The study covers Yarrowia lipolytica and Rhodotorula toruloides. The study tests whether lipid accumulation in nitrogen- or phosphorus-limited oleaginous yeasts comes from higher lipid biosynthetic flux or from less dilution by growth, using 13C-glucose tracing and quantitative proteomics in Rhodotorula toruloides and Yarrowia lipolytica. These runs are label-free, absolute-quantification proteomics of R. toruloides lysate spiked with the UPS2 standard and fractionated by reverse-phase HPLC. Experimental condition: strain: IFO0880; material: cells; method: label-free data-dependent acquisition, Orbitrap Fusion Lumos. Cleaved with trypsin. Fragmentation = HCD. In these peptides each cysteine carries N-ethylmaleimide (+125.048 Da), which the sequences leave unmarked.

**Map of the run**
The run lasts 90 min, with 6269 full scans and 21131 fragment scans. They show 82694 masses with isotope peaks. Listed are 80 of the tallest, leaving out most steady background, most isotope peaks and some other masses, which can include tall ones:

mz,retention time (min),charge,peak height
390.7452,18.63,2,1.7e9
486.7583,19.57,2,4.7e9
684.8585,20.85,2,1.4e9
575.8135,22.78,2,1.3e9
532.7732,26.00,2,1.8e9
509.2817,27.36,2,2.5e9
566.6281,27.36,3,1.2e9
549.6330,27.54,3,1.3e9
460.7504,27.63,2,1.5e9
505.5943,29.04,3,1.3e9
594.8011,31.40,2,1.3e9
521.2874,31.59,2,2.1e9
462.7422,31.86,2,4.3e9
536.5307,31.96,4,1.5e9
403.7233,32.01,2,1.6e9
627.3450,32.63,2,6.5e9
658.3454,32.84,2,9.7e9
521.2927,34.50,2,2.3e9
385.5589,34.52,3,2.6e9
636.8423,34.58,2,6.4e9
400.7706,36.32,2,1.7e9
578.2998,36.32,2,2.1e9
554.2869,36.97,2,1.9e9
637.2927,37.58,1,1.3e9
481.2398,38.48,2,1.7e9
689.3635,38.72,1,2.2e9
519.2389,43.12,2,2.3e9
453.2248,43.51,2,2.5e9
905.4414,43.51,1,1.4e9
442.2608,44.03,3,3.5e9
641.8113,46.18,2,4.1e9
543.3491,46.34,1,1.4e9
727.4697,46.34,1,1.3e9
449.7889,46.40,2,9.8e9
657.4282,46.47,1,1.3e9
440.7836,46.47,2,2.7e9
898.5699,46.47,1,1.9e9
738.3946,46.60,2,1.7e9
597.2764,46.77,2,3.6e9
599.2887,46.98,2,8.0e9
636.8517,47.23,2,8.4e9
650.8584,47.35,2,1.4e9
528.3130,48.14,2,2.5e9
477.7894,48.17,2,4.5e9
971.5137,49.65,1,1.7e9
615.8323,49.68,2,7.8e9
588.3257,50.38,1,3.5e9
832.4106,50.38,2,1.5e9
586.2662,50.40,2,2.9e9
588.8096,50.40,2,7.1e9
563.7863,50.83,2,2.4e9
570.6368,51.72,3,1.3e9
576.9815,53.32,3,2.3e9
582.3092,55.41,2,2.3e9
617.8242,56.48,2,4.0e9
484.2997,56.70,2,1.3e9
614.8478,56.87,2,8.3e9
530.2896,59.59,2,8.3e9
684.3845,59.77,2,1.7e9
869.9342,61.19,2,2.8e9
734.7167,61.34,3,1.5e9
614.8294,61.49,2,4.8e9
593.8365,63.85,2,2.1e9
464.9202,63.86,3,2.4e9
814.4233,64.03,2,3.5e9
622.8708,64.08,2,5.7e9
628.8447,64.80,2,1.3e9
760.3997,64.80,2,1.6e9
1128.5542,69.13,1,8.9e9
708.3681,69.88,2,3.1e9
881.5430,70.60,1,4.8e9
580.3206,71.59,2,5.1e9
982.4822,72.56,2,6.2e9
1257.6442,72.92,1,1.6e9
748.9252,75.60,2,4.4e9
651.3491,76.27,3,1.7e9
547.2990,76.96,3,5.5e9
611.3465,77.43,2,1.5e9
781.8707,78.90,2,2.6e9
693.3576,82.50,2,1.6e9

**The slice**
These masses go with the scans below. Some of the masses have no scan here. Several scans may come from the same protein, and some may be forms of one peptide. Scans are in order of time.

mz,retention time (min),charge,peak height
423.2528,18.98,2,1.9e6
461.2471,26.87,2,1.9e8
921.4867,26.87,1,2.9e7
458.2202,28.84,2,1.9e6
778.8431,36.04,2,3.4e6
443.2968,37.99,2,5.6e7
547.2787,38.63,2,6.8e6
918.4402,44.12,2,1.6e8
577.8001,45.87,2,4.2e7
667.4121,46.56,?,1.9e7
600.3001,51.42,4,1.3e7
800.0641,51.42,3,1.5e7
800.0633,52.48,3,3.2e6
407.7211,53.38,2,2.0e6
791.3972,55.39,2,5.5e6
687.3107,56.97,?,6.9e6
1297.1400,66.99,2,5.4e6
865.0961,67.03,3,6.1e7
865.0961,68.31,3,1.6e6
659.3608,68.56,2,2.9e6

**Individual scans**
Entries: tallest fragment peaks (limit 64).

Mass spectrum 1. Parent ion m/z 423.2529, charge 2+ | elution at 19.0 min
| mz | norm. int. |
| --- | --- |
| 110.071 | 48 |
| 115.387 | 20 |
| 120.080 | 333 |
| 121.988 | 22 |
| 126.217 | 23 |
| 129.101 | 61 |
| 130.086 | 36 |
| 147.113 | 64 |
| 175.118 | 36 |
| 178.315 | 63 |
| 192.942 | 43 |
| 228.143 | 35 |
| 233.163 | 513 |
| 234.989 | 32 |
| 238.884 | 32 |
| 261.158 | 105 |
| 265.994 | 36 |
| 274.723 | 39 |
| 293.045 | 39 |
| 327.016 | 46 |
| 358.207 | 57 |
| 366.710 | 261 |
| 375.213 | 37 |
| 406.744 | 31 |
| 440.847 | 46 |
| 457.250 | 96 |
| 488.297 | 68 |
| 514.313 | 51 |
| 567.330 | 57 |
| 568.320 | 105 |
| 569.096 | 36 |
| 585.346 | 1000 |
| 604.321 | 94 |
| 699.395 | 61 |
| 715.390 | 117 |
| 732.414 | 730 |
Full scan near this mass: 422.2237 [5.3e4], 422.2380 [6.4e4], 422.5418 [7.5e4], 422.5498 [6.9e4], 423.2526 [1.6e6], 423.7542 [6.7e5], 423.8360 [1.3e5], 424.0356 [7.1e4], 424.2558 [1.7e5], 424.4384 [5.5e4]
ID: LFARPNK
Chance of being right: 0.99
Protein: CLASP N-terminal domain-containing protein (FGENESH: predicted gene_1.386, A0A0K3C7R7)
Peak identities: {"imm F": 120.080, "y1-H2O+": 129.101, "y1-NH3+": 130.086, "y1+": 147.113, "AR internal": 228.143, "a2+": 233.163, "b2+": 261.158, "y3+": 358.207, "y6++": 366.710, "FAR internal": 375.213, "b4+": 488.297, "y4+": 514.313, "b5-H2O+": 567.330, "b5-NH3+": 568.320, "b5+": 585.346, "b6+": 699.395, "y6-NH3+": 715.390, "y6+": 732.414}

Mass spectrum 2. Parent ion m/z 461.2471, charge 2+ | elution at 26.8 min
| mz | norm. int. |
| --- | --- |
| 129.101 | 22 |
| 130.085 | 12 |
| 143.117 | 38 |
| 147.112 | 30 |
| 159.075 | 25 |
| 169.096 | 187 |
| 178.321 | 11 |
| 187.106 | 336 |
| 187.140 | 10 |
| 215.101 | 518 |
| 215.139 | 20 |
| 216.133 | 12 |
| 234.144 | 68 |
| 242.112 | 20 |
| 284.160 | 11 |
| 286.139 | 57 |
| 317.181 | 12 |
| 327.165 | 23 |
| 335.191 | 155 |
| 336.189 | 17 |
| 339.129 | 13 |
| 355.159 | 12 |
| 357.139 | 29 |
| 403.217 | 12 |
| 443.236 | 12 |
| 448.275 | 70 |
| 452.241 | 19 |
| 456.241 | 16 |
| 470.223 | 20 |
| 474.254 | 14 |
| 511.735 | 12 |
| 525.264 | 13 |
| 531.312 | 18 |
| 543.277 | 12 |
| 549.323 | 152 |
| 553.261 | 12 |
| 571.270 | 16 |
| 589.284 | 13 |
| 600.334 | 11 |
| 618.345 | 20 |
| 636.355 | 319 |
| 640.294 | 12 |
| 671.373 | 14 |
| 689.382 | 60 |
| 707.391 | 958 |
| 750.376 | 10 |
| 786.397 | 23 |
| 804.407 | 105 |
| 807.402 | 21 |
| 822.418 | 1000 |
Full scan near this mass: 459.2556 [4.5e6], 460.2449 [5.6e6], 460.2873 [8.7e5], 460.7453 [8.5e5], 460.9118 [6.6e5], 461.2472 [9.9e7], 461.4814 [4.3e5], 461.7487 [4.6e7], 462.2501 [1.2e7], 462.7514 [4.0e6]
ID: VDASTLTSK
Chance of being right: 0.99
Protein: BY PROTMAP: gi|472588248|gb|EMS25720.1| iron permease FTR1 [Rhodosporidium toruloides NP11] (FGENESH: predicted gene_8.134, A0A0K3CHJ9)
Peak identities: {"y1-H2O+": 129.101, "y1-NH3+": 130.085, "y1+": 147.112, "AS internal": 159.075, "a2+": 187.106, "b2+": 215.101, "TL internal": 215.139, "y2-H2O+": 216.133, "y2+": 234.144, "b3+": 286.139, "y3-H2O+": 317.181, "y3+": 335.191, "b4-H2O+": 355.159, "STLT internal": 403.217, "y4+": 448.275, "parent-H2O++": 452.241, "y5-H2O+": 531.312, "y5+": 549.323, "y6-H2O+": 618.345, "y6+": 636.355, "y7-H2O+": 689.382, "y7+": 707.391, "y8-H2O+": 804.407, "y8+": 822.418}

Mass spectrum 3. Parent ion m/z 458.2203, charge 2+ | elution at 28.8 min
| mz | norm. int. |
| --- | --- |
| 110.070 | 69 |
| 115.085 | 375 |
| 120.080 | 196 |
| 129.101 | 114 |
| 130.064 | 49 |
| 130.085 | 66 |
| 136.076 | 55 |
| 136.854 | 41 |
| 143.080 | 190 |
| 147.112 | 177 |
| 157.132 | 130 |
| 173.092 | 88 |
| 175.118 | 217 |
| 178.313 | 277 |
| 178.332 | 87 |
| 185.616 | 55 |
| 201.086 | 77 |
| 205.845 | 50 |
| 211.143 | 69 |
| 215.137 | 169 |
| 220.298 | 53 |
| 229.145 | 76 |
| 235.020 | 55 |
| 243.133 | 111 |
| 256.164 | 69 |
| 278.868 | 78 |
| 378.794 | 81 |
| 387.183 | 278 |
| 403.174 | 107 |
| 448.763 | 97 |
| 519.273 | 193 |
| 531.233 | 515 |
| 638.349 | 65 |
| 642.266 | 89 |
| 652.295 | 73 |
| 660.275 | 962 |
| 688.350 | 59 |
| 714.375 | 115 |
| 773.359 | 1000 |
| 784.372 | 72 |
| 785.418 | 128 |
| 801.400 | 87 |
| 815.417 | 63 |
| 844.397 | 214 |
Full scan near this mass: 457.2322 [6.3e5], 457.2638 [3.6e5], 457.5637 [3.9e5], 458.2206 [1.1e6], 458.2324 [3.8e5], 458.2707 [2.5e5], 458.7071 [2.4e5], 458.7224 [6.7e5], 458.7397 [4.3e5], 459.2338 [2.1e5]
ID: AALEQCR
Chance of being right: 0.99
Protein: BY PROTMAP: gi|472586765|gb|EMS24284.1| ABC metal ion transporter, putative [Rhodosporidium toruloides NP11] gi|647398178|emb|CDR41822.1| RHTO0S06e06766g1_1 [Rhodosporidium toruloides] (FGENESH: predicted gene_3.451, A0A0K3C8S5)
Peak identities: {"a2+": 115.085, "b2+": 143.080, "y1+": 175.118, "LE-CO internal": 215.137, "LE internal": 243.133, "b3+": 256.164, "y5++": 387.183, "y2+": 403.174, "y3+": 531.233, "y4-H2O+": 642.266, "y4+": 660.275, "y5+": 773.359, "y6+": 844.397}

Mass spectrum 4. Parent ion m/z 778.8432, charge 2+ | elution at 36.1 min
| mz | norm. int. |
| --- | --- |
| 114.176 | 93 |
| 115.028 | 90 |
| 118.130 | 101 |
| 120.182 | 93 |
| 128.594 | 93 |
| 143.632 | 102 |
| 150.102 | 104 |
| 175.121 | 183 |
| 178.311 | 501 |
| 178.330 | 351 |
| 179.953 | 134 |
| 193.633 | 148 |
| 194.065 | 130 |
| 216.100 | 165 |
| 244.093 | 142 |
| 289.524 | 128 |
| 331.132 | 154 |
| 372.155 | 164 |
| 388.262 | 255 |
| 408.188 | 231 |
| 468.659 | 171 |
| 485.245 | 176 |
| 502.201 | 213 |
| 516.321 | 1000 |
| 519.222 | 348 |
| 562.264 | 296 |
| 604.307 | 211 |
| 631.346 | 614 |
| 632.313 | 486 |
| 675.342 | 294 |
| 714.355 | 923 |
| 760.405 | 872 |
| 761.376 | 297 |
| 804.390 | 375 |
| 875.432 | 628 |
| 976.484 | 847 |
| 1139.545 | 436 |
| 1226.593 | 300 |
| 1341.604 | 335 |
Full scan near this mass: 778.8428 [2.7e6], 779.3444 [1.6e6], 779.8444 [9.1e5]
ID: TNDSYTAELESNGR
Chance of being right: 0.99
Protein: Proteophosphoglycan 5 (AAT19DRAFT_12216, A0A2T0AFM0)
Peak identities: {"y1+": 175.121, "b2+": 216.100, "b3+": 331.132, "y5+": 562.264, "y6+": 675.342, "y7+": 804.390, "y8+": 875.432, "y9+": 976.484, "y10+": 1139.545, "y12+": 1341.604}

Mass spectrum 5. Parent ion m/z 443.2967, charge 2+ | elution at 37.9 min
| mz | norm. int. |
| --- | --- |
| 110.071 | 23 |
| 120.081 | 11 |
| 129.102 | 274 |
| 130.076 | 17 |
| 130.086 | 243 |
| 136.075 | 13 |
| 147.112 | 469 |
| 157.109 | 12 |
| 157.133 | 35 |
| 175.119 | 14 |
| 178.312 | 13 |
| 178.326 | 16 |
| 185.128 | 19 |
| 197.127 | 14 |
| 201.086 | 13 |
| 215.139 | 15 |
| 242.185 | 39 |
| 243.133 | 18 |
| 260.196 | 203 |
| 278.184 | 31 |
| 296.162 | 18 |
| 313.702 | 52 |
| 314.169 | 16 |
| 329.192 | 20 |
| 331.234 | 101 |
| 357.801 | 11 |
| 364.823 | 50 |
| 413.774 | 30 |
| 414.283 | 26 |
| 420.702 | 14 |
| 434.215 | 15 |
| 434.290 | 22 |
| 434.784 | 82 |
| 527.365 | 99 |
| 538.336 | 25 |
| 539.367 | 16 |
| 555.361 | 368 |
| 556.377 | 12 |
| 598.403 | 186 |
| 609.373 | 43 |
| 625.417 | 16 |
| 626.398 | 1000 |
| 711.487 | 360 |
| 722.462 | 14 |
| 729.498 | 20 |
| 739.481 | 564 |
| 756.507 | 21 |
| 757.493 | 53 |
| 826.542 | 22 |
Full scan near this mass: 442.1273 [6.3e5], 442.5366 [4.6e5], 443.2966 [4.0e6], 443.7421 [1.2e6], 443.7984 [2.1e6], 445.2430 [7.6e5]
ID: RATLIALK
Chance of being right: 0.75
Could also be: anything else (confidence 0.25)
Protein: BY PROTMAP: gi|472586765|gb|EMS24284.1| ABC metal ion transporter, putative [Rhodosporidium toruloides NP11] gi|647398178|emb|CDR41822.1| RHTO0S06e06766g1_1 [Rhodosporidium toruloides] (FGENESH: predicted gene_3.451, A0A0K3C8S5), if the peptide is right
Peak identities: {"y1-H2O+": 129.102, "y1-NH3+": 130.086, "y1+": 147.112, "IA-CO internal": 157.133, "IA internal": 185.128, "TL-H2O internal": 197.127, "TL internal": 215.139, "y2-H2O+": 242.185, "y2+": 260.196, "b5++": 278.184, "b6++": 313.702, "b3+": 329.192, "y3+": 331.234, "parent-H2O++": 434.290, "parent-NH3++": 434.784, "a5+": 527.365, "b5-NH3+": 538.336, "b5+": 555.361, "a6+": 598.403, "b6-NH3+": 609.373, "b6+": 626.398, "a7+": 711.487, "b7+": 739.481}

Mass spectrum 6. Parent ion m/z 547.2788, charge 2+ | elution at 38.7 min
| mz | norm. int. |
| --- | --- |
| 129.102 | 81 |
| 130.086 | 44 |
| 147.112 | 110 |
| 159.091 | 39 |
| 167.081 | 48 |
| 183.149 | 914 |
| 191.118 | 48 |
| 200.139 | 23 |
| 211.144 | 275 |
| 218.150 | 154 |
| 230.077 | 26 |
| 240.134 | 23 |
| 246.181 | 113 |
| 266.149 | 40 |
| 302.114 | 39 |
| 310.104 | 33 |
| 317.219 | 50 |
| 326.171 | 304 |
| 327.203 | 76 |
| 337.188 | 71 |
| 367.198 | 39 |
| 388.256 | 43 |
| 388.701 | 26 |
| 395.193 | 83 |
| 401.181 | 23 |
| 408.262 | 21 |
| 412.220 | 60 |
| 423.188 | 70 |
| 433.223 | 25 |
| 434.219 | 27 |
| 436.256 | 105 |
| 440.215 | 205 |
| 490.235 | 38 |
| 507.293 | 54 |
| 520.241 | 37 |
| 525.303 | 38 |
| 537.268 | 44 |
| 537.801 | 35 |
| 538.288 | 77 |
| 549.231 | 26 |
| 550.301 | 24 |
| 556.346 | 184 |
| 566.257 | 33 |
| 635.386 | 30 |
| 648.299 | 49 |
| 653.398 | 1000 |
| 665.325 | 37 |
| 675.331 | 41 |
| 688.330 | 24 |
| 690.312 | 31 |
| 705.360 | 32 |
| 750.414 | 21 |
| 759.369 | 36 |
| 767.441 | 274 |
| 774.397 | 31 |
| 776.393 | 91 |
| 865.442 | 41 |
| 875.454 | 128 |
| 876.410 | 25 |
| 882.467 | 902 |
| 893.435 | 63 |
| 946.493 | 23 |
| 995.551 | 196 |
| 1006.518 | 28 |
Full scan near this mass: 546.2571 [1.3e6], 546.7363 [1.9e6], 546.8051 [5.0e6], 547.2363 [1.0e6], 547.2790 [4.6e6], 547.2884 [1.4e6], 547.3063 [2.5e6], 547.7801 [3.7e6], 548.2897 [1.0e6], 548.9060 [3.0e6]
ID: AFTVDGVEQK
Chance of being right: 0.75
Could also be: anything else (confidence 0.25)
Protein: BY PROTMAP: gi|342320347|gb|EGU12288.1| putative Hydrolase, TatD family protein [Rhodotorula glutinis ATCC 204091] (FGENESH: predicted gene_18.50, A0A0K3CRB0), if the peptide is right
Peak identities: {"y1-H2O+": 129.102, "y1-NH3+": 130.086, "y1+": 147.112, "a2+": 191.118, "y6+": 675.331, "y7+": 774.397, "y8+": 875.454}

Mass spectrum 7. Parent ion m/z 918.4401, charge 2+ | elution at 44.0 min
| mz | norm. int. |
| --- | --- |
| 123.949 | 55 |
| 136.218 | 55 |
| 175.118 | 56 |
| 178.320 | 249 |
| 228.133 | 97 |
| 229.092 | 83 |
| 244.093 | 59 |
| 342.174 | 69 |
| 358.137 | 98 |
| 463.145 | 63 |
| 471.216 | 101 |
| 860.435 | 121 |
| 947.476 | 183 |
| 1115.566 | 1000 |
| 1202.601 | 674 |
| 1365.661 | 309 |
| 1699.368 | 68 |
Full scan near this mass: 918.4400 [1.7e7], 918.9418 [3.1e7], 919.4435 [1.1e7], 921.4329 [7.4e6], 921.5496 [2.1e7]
ID: INNEYSPASGGETIEVR
Chance of being right: 0.99
Protein: Aldehyde dehydrogenase (FGENESH: predicted gene_2.122, A0A0K3C8W2)
Peak identities: {"y1+": 175.118, "b2+": 228.133, "NN internal": 229.092, "NE internal": 244.093, "b3+": 342.174, "b4+": 471.216, "y8+": 860.435, "y9+": 947.476, "y11+": 1115.566, "y12+": 1202.601, "y13+": 1365.661}

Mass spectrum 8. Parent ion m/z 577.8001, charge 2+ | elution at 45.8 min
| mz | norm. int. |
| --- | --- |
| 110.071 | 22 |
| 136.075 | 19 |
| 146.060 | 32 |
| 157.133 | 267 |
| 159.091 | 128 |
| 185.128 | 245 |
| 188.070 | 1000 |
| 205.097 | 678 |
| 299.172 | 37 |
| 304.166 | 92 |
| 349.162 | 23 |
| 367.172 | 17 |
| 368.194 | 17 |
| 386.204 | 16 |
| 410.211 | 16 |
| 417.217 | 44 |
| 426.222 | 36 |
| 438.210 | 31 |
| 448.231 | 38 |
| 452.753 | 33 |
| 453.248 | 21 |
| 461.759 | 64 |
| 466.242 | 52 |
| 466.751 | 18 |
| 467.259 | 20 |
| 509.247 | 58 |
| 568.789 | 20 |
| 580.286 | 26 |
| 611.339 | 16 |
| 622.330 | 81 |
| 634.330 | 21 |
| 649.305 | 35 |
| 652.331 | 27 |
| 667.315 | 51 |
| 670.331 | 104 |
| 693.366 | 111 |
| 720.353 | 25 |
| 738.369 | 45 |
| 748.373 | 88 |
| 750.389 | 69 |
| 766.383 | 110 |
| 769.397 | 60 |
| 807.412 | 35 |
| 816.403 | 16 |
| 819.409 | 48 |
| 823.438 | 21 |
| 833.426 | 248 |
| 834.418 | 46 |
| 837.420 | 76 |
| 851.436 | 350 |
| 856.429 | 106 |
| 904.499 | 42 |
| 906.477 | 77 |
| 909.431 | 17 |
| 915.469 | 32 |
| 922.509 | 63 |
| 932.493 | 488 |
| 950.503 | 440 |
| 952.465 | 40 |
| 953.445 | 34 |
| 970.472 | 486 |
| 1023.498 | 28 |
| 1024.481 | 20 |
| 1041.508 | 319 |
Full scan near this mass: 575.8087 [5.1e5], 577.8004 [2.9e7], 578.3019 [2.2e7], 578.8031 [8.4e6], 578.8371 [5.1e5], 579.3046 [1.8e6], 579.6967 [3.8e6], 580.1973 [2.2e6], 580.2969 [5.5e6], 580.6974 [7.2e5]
ID: IANSVHAGTVW
Chance of being right: 0.99
Protein: Aldehyde dehydrogenase (FGENESH: predicted gene_2.122, A0A0K3C8W2)
Peak identities: {"imm H": 110.071, "a2+": 157.133, "imm W": 159.091, "b2+": 185.128, "y1+": 205.097, "b3+": 299.172, "y2+": 304.166, "HAGT internal": 367.172, "b4-H2O+": 368.194, "b4+": 386.204, "b9-H2O++": 417.217, "b9++": 426.222, "NSVH internal": 438.210, "b10-H2O++": 466.751, "b5-H2O+": 467.259, "parent-H2O++": 568.789, "b6+": 622.330, "y6+": 670.331, "b7+": 693.366, "b8+": 750.389, "y7+": 769.397, "a9+": 823.438, "b9-H2O+": 833.426, "b9+": 851.436, "y8+": 856.429, "a10+": 922.509, "b10-H2O+": 932.493, "b10+": 950.503, "y9-H2O+": 952.465, "y9-NH3+": 953.445, "y9+": 970.472, "y10-H2O+": 1023.498, "y10-NH3+": 1024.481, "y10+": 1041.508}

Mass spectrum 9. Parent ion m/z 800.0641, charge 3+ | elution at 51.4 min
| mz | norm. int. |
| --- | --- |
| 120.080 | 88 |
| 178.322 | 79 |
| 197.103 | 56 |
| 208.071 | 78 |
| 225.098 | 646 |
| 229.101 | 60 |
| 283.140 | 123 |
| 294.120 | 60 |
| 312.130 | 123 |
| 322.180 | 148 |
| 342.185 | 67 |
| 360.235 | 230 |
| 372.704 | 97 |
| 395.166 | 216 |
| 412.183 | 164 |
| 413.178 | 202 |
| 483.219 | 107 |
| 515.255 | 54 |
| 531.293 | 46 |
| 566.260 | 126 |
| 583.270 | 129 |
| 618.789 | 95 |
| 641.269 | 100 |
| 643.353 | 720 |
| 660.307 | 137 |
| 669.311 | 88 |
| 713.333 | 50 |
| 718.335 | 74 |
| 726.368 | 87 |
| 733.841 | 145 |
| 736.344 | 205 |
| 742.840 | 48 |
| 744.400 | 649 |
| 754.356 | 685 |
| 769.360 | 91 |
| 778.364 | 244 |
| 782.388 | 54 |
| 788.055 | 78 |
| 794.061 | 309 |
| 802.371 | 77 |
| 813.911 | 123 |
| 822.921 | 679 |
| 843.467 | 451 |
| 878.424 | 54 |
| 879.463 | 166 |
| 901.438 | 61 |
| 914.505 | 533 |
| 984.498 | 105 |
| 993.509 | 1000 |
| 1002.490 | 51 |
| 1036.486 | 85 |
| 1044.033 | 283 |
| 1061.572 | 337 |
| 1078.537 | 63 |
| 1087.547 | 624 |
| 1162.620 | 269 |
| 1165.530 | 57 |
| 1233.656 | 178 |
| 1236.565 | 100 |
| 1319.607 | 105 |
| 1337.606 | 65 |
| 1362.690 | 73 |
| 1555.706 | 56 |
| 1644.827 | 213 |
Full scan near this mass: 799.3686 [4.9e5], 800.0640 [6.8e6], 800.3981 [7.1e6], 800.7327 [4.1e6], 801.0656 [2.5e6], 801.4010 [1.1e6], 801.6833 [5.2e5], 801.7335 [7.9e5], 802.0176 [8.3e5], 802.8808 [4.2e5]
ID: SHSTPMLPGQEATFAVTPADGRK
Chance of being right: 0.99
Protein: BY PROTMAP: gi|472586765|gb|EMS24284.1| ABC metal ion transporter, putative [Rhodosporidium toruloides NP11] gi|647398178|emb|CDR41822.1| RHTO0S06e06766g1_1 [Rhodosporidium toruloides] (FGENESH: predicted gene_3.451, A0A0K3C8S5)
Peak identities: {"imm F": 120.080, "a2+": 197.103, "b2+": 225.098, "PM internal": 229.101, "PGQ internal": 283.140, "b3-H2O+": 294.120, "b3+": 312.130, "y6++": 322.180, "PML internal": 342.185, "y3+": 360.235, "y7++": 372.704, "b4-H2O+": 395.166, "PGQE internal": 412.183, "b4+": 413.178, "PGQEA internal": 483.219, "y10++": 531.293, "b11++": 583.270, "b12++": 618.789, "b6+": 641.269, "y6+": 643.353, "b13-H2O++": 660.307, "b13++": 669.311, "b14-H2O++": 733.841, "b7-H2O+": 736.344, "b14++": 742.840, "y7+": 744.400, "b7+": 754.356, "b15-H2O++": 769.360, "b15++": 778.364, "parent-H2O+++": 794.061, "y16-H2O++": 813.911, "y16++": 822.921, "y8+": 843.467, "b17++": 878.424, "y17++": 879.463, "y9+": 914.505, "y19-H2O++": 984.498, "y19++": 993.509, "b10+": 1036.486, "y20++": 1044.033, "y10+": 1061.572, "y21-H2O++": 1078.537, "y21++": 1087.547, "y11+": 1162.620, "b11+": 1165.530, "y12+": 1233.656, "b12+": 1236.565, "b13-H2O+": 1319.607, "b13+": 1337.606, "y13+": 1362.690, "b15+": 1555.706, "y16+": 1644.827}

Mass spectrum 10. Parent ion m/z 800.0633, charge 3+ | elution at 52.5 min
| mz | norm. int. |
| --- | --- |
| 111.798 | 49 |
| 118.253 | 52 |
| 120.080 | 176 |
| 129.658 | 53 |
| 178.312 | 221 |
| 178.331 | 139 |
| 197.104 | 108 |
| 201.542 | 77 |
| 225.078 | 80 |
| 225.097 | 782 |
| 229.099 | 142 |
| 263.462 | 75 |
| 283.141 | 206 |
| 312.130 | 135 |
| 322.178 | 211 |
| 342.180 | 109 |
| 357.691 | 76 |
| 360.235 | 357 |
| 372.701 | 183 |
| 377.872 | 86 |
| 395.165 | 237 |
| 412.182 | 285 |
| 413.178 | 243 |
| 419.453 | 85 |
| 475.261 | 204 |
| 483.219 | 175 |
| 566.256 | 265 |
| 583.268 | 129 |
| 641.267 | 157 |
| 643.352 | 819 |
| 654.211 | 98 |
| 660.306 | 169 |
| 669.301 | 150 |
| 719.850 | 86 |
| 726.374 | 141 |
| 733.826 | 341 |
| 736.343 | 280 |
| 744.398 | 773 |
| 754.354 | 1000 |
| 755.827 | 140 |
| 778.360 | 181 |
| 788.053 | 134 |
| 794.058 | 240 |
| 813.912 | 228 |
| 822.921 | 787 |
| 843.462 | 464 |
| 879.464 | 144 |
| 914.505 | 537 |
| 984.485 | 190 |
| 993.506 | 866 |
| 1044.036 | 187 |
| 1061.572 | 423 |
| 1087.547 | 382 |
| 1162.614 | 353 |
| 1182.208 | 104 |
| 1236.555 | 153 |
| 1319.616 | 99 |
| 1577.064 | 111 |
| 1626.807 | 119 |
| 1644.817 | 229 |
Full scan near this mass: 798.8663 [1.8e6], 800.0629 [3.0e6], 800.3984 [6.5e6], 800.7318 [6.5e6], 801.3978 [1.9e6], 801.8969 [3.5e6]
Same precursor as scan 9. Shared peaks include scan 9's y10+, y11+, y16+, y16++, y17++, y19++, y20++ and y21++.
ID: SHSTPMLPGQEATFAVTPADGRK
Chance of being right: 0.99
Protein: BY PROTMAP: gi|472586765|gb|EMS24284.1| ABC metal ion transporter, putative [Rhodosporidium toruloides NP11] gi|647398178|emb|CDR41822.1| RHTO0S06e06766g1_1 [Rhodosporidium toruloides] (FGENESH: predicted gene_3.451, A0A0K3C8S5)
Peak identities: {"imm F": 120.080, "a2+": 197.104, "b2+": 225.097, "PM internal": 229.099, "PGQ internal": 283.141, "b3+": 312.130, "y6++": 322.178, "y3+": 360.235, "y7++": 372.701, "b4-H2O+": 395.165, "PGQE internal": 412.182, "b4+": 413.178, "y4+": 475.261, "PGQEA internal": 483.219, "b11++": 583.268, "b6+": 641.267, "y6+": 643.352, "b13-H2O++": 660.306, "b13++": 669.301, "b7-H2O+": 736.343, "y7+": 744.398, "b7+": 754.354, "b15++": 778.360, "parent-H2O+++": 794.058, "y16-H2O++": 813.912, "y16++": 822.921, "y8+": 843.462, "y17++": 879.464, "y9+": 914.505, "y19-H2O++": 984.485, "y19++": 993.506, "y20++": 1044.036, "y10+": 1061.572, "y21++": 1087.547, "y11+": 1162.614, "b12+": 1236.555, "b13-H2O+": 1319.616, "y16-H2O+": 1626.807, "y16+": 1644.817}

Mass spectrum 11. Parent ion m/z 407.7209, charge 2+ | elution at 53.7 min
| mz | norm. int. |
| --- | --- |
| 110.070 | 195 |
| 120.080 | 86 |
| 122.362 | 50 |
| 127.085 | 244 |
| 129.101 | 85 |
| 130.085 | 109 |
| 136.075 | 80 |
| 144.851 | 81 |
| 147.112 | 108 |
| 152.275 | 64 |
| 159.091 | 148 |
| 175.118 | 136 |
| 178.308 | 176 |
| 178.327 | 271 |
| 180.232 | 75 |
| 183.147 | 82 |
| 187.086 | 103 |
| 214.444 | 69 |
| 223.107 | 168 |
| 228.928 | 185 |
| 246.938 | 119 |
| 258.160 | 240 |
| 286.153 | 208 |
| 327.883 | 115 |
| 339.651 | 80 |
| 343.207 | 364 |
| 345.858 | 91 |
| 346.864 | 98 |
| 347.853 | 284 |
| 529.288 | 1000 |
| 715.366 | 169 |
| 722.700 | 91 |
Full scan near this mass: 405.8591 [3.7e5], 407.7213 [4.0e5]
ID: no peptide assigned

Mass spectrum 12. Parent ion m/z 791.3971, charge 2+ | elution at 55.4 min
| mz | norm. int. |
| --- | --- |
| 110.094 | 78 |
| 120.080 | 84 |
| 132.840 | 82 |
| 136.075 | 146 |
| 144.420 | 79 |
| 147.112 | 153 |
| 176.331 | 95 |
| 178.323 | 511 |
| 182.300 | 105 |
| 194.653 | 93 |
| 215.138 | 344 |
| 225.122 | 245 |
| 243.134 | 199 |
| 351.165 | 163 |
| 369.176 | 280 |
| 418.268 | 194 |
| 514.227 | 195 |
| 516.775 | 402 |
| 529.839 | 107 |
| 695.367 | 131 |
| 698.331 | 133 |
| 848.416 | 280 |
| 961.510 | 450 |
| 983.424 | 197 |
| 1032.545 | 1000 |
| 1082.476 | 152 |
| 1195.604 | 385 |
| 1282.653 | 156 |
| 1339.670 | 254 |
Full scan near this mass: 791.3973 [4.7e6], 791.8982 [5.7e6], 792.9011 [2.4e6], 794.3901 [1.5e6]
ID: ELGSYALH[Oxidation]NYTAVK
Chance of being right: 0.90
Protein: Aldehyde dehydrogenase (FGENESH: predicted gene_2.122, A0A0K3C8W2)
Peak identities: {"imm Y": 136.075, "y1+": 147.112, "a2+": 215.138, "b2-H2O+": 225.122, "b2+": 243.134, "b4-H2O+": 369.176, "y4+": 418.268, "y9++": 516.775, "y6+": 695.367, "y7+": 848.416, "y8+": 961.510, "y9+": 1032.545, "y10+": 1195.604, "y11+": 1282.653, "y12+": 1339.670}

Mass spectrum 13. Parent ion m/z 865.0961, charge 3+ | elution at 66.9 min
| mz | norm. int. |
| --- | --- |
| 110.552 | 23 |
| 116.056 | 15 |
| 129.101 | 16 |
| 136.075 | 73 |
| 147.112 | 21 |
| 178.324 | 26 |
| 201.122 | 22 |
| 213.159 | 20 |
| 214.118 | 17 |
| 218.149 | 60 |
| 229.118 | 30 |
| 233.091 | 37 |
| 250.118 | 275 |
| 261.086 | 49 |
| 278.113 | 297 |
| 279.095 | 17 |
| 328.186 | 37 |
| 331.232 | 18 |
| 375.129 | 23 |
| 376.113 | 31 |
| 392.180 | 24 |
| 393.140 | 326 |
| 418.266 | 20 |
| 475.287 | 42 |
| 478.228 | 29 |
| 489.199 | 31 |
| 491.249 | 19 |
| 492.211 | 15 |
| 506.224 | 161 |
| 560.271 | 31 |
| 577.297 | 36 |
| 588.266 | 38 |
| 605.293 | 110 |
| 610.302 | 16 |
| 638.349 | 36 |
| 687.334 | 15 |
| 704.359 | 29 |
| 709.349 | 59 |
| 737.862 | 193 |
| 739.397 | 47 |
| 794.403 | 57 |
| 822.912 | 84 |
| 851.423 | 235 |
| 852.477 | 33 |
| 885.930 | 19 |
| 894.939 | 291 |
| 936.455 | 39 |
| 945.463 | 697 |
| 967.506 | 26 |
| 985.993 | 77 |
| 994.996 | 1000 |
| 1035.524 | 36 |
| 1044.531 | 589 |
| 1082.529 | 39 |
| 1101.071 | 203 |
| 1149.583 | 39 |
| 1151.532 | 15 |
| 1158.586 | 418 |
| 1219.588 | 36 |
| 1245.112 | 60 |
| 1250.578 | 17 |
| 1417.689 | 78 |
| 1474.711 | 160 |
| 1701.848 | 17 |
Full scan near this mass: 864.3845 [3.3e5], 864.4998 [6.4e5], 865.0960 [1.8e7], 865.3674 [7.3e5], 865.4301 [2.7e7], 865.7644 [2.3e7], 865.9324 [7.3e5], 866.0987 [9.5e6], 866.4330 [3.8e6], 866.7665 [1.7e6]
ID: NYDLVVTSGGIGPTHDDITYGSIAK
Chance of being right: 0.99
Protein: MoaB/Mog domain-containing protein (FGENESH: predicted gene_8.350, A0A0K3CFY6)
Peak identities: {"y1-H2O+": 129.101, "imm Y": 136.075, "y1+": 147.112, "y2-NH3+": 201.122, "LV internal": 213.159, "y2+": 218.149, "DL internal": 229.118, "a2+": 250.118, "b2-NH3+": 261.086, "b2+": 278.113, "YD internal": 279.095, "DLV internal": 328.186, "y3+": 331.232, "b3-H2O+": 375.129, "b3-NH3+": 376.113, "YDL internal": 392.180, "b3+": 393.140, "y4+": 418.266, "y5+": 475.287, "a4+": 478.228, "b4-NH3+": 489.199, "YDLV internal": 491.249, "b4+": 506.224, "a5+": 577.297, "b5-NH3+": 588.266, "b5+": 605.293, "y11++": 610.302, "y6+": 638.349, "b6-NH3+": 687.334, "b6+": 704.359, "y13++": 709.349, "y14++": 737.862, "y7+": 739.397, "y15++": 794.403, "y16++": 822.912, "y17++": 851.423, "y8+": 852.477, "y18-H2O++": 885.930, "y18++": 894.939, "y19-H2O++": 936.455, "y19++": 945.463, "y9+": 967.506, "y20-H2O++": 985.993, "y20++": 994.996, "y21-H2O++": 1035.524, "y21++": 1044.531, "y10+": 1082.529, "y22++": 1101.071, "y23-H2O++": 1149.583, "y23++": 1158.586, "y11+": 1219.588, "y13+": 1417.689, "y14+": 1474.711, "y17+": 1701.848}

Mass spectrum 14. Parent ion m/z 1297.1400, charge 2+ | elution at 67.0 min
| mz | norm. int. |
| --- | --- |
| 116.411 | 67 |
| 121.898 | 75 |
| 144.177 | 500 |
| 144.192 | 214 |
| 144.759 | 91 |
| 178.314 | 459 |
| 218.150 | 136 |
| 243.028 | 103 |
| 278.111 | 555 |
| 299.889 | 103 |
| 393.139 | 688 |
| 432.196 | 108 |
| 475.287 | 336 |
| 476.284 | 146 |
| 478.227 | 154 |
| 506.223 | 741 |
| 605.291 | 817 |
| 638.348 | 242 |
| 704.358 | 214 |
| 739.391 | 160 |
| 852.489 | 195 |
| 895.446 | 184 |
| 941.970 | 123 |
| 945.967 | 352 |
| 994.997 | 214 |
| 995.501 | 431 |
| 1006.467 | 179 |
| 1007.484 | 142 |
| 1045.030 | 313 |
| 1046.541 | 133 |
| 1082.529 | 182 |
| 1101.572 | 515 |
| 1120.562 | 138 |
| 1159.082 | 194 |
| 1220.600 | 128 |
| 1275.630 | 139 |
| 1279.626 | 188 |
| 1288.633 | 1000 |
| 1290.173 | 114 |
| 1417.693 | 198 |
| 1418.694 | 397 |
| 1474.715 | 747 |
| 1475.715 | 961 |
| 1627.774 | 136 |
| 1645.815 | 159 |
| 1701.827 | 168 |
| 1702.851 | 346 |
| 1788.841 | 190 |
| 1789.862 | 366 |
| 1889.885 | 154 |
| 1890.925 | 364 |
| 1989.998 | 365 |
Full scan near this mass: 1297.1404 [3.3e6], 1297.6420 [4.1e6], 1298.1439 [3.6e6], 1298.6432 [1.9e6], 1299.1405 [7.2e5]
The same neutral mass as scan 13, in a different charge state and at about the same time. Recurring here: that scan's y6+, y7+, y8+, y10+, y13+, y14+, y17+ and y20++.
ID: NYDLVVTSGGIGPTHDDITYGSIAK
Chance of being right: 0.99
Protein: MoaB/Mog domain-containing protein (FGENESH: predicted gene_8.350, A0A0K3CFY6)
Peak identities: {"y2+": 218.150, "b2+": 278.111, "b3+": 393.139, "y5+": 475.287, "a4+": 478.227, "b4+": 506.223, "b5+": 605.291, "y6+": 638.348, "b6+": 704.358, "y7+": 739.391, "y8+": 852.489, "y20++": 994.997, "y20++ iso1": 995.501, "b10+": 1006.467, "y10+": 1082.529, "parent-NH3++": 1288.633, "y13+": 1417.693, "y14+": 1474.715, "y14+ iso1": 1475.715, "y16-NH3+": 1627.774, "y17+": 1701.827}

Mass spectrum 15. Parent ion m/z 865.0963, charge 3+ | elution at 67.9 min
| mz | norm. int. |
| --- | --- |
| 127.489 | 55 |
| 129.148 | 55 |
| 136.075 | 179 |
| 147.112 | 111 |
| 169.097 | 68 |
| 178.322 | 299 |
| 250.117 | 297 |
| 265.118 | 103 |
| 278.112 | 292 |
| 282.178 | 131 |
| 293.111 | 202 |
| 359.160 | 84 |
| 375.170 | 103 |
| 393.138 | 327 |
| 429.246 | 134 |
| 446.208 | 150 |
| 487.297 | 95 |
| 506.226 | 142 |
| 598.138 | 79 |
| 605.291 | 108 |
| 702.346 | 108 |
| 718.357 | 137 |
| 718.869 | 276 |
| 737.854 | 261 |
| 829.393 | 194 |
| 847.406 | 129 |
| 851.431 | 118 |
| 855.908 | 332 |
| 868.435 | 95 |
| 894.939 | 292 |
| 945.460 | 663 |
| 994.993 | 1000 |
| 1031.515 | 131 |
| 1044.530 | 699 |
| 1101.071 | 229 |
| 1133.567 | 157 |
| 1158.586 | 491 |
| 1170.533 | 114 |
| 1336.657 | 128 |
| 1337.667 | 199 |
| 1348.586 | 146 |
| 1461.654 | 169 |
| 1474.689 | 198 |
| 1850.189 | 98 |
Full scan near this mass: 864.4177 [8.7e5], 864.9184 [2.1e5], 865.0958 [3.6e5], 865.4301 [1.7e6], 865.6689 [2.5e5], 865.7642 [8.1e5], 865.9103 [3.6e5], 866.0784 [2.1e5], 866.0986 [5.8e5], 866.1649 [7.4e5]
The same precursor as scan 13. Recurring here: scan 13's y14++, y17++, y18++, y19++, y20++, y21++, y22++ and y23++.
ID: NYDLVVTSGGIGPTHDDITYGSIAK
Chance of being right: 0.90
Protein: MoaB/Mog domain-containing protein (FGENESH: predicted gene_8.350, A0A0K3CFY6)
Peak identities: {"imm Y": 136.075, "y1+": 147.112, "a2+": 250.117, "TY internal": 265.118, "b2+": 278.112, "b3+": 393.138, "b4+": 506.226, "b5+": 605.291, "y14++": 737.854, "y17++": 851.431, "y18++": 894.939, "y19++": 945.460, "y20++": 994.993, "y21++": 1044.530, "y22++": 1101.071, "y23++": 1158.586}

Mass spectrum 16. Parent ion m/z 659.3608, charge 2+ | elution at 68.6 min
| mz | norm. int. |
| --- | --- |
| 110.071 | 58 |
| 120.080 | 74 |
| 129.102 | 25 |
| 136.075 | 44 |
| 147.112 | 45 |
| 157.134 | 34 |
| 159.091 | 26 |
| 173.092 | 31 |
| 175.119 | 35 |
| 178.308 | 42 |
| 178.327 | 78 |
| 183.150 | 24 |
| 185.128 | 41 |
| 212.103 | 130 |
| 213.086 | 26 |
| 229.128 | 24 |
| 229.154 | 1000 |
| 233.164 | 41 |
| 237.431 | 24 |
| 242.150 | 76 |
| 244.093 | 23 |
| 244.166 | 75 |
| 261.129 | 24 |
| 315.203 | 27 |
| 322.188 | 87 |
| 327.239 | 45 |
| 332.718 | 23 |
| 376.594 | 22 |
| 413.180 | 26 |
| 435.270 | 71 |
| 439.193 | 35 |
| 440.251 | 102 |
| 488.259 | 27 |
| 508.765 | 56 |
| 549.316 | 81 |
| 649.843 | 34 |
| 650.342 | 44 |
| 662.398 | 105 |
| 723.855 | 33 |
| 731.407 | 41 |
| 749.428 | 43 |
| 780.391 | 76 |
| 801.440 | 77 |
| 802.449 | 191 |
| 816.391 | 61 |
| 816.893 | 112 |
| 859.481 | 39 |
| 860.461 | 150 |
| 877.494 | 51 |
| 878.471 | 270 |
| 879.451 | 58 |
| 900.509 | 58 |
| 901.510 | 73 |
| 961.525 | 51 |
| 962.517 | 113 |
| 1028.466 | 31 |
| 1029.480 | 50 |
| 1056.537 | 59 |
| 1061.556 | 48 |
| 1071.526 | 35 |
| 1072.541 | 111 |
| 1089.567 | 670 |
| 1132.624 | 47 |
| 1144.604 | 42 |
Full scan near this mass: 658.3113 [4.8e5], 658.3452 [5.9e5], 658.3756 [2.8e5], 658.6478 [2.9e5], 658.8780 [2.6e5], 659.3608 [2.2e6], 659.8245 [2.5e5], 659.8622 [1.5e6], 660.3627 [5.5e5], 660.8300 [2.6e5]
ID: AIHINLSQ[Deamidated]PNPI
Chance of being right: 0.50
Could also be: AIHINLSQ[Deamidated]PNPL (confidence 0.50)
The I/L forms fit the peaks equally well.
Protein: Aldehyde dehydrogenase (FGENESH: predicted gene_2.122, A0A0K3C8W2)
Peak identities under the best match: {"imm H": 110.071, "a2+": 157.134, "b2+": 185.128, "PN internal": 212.103, "y2+": 229.154, "b3+": 322.188, "b4+": 435.270, "y4+": 440.251, "b9++": 488.259, "b5+": 549.316, "b6+": 662.398, "b7+": 749.428, "b8-H2O+": 860.461, "b8+": 878.471, "b10-NH3+": 1072.541, "b10+": 1089.567}

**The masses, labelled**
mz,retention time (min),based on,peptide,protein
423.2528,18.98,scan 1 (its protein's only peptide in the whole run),LFARPNK,CLASP N-terminal domain-containing protein (A0A0K3C7R7) (rests on one peptide)
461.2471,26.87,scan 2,VDASTLTSK,BY PROTMAP: gi|472588248|gb|EMS25720.1| iron permease FTR1 [Rhodosporidium toruloides NP11] (A0A0K3CHJ9)
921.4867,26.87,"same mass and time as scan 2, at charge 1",VDASTLTSK,BY PROTMAP: gi|472588248|gb|EMS25720.1| iron permease FTR1 [Rhodosporidium toruloides NP11] (A0A0K3CHJ9)
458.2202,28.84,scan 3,AALEQCR,"BY PROTMAP: gi|472586765|gb|EMS24284.1| ABC metal ion transporter, putative [Rhodosporidium toruloides NP11] gi|647398178|emb|CDR41822.1| RHTO0S06e06766g1_1 [Rhodosporidium toruloides] (A0A0K3C8S5)"
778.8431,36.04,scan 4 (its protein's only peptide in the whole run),TNDSYTAELESNGR,Proteophosphoglycan 5 (A0A2T0AFM0) (rests on one peptide)
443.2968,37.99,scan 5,RATLIALK (uncertain),"BY PROTMAP: gi|472586765|gb|EMS24284.1| ABC metal ion transporter, putative [Rhodosporidium toruloides NP11] gi|647398178|emb|CDR41822.1| RHTO0S06e06766g1_1 [Rhodosporidium toruloides] (A0A0K3C8S5), if the peptide is right"
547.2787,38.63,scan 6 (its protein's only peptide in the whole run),AFTVDGVEQK (uncertain),"BY PROTMAP: gi|342320347|gb|EGU12288.1| putative Hydrolase, TatD family protein [Rhodotorula glutinis ATCC 204091] (A0A0K3CRB0), if the peptide is right (rests on one peptide)"
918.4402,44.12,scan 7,INNEYSPASGGETIEVR,Aldehyde dehydrogenase (A0A0K3C8W2)
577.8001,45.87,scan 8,IANSVHAGTVW,Aldehyde dehydrogenase (A0A0K3C8W2)
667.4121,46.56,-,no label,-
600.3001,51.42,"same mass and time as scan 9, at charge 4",SHSTPMLPGQEATFAVTPADGRK,"BY PROTMAP: gi|472586765|gb|EMS24284.1| ABC metal ion transporter, putative [Rhodosporidium toruloides NP11] gi|647398178|emb|CDR41822.1| RHTO0S06e06766g1_1 [Rhodosporidium toruloides] (A0A0K3C8S5)"
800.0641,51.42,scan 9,SHSTPMLPGQEATFAVTPADGRK,"BY PROTMAP: gi|472586765|gb|EMS24284.1| ABC metal ion transporter, putative [Rhodosporidium toruloides NP11] gi|647398178|emb|CDR41822.1| RHTO0S06e06766g1_1 [Rhodosporidium toruloides] (A0A0K3C8S5)"
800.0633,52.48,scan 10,SHSTPMLPGQEATFAVTPADGRK,"BY PROTMAP: gi|472586765|gb|EMS24284.1| ABC metal ion transporter, putative [Rhodosporidium toruloides NP11] gi|647398178|emb|CDR41822.1| RHTO0S06e06766g1_1 [Rhodosporidium toruloides] (A0A0K3C8S5)"
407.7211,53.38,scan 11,no label,-
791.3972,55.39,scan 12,ELGSYALH[Oxidation]NYTAVK,Aldehyde dehydrogenase (A0A0K3C8W2)
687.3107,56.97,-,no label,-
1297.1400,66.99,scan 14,NYDLVVTSGGIGPTHDDITYGSIAK,MoaB/Mog domain-containing protein (A0A0K3CFY6)
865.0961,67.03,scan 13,NYDLVVTSGGIGPTHDDITYGSIAK,MoaB/Mog domain-containing protein (A0A0K3CFY6)
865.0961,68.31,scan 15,NYDLVVTSGGIGPTHDDITYGSIAK,MoaB/Mog domain-containing protein (A0A0K3CFY6)
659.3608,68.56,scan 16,AIHINLSQ[Deamidated]PNPI (I or L uncertain),Aldehyde dehydrogenase (A0A0K3C8W2)

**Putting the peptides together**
- Scans 3, 9 and 10: 2 peptides of BY PROTMAP: gi|472586765|gb|EMS24284.1| ABC metal ion transporter, putative [Rhodosporidium toruloides NP11] gi|647398178|emb|CDR41822.1| RHTO0S06e06766g1_1 [Rhodosporidium toruloides] (FGENESH: predicted gene_3.451, A0A0K3C8S5). These scans cover residues 310-332 and 1453-1459 of its 1611 residues. Scan 5 may belong here too.
- Scans 7, 8, 12 and 16: 4 peptides of Aldehyde dehydrogenase (FGENESH: predicted gene_2.122, A0A0K3C8W2). These scans cover residues 28-44, 444-454 and 478-503 of its 503 residues.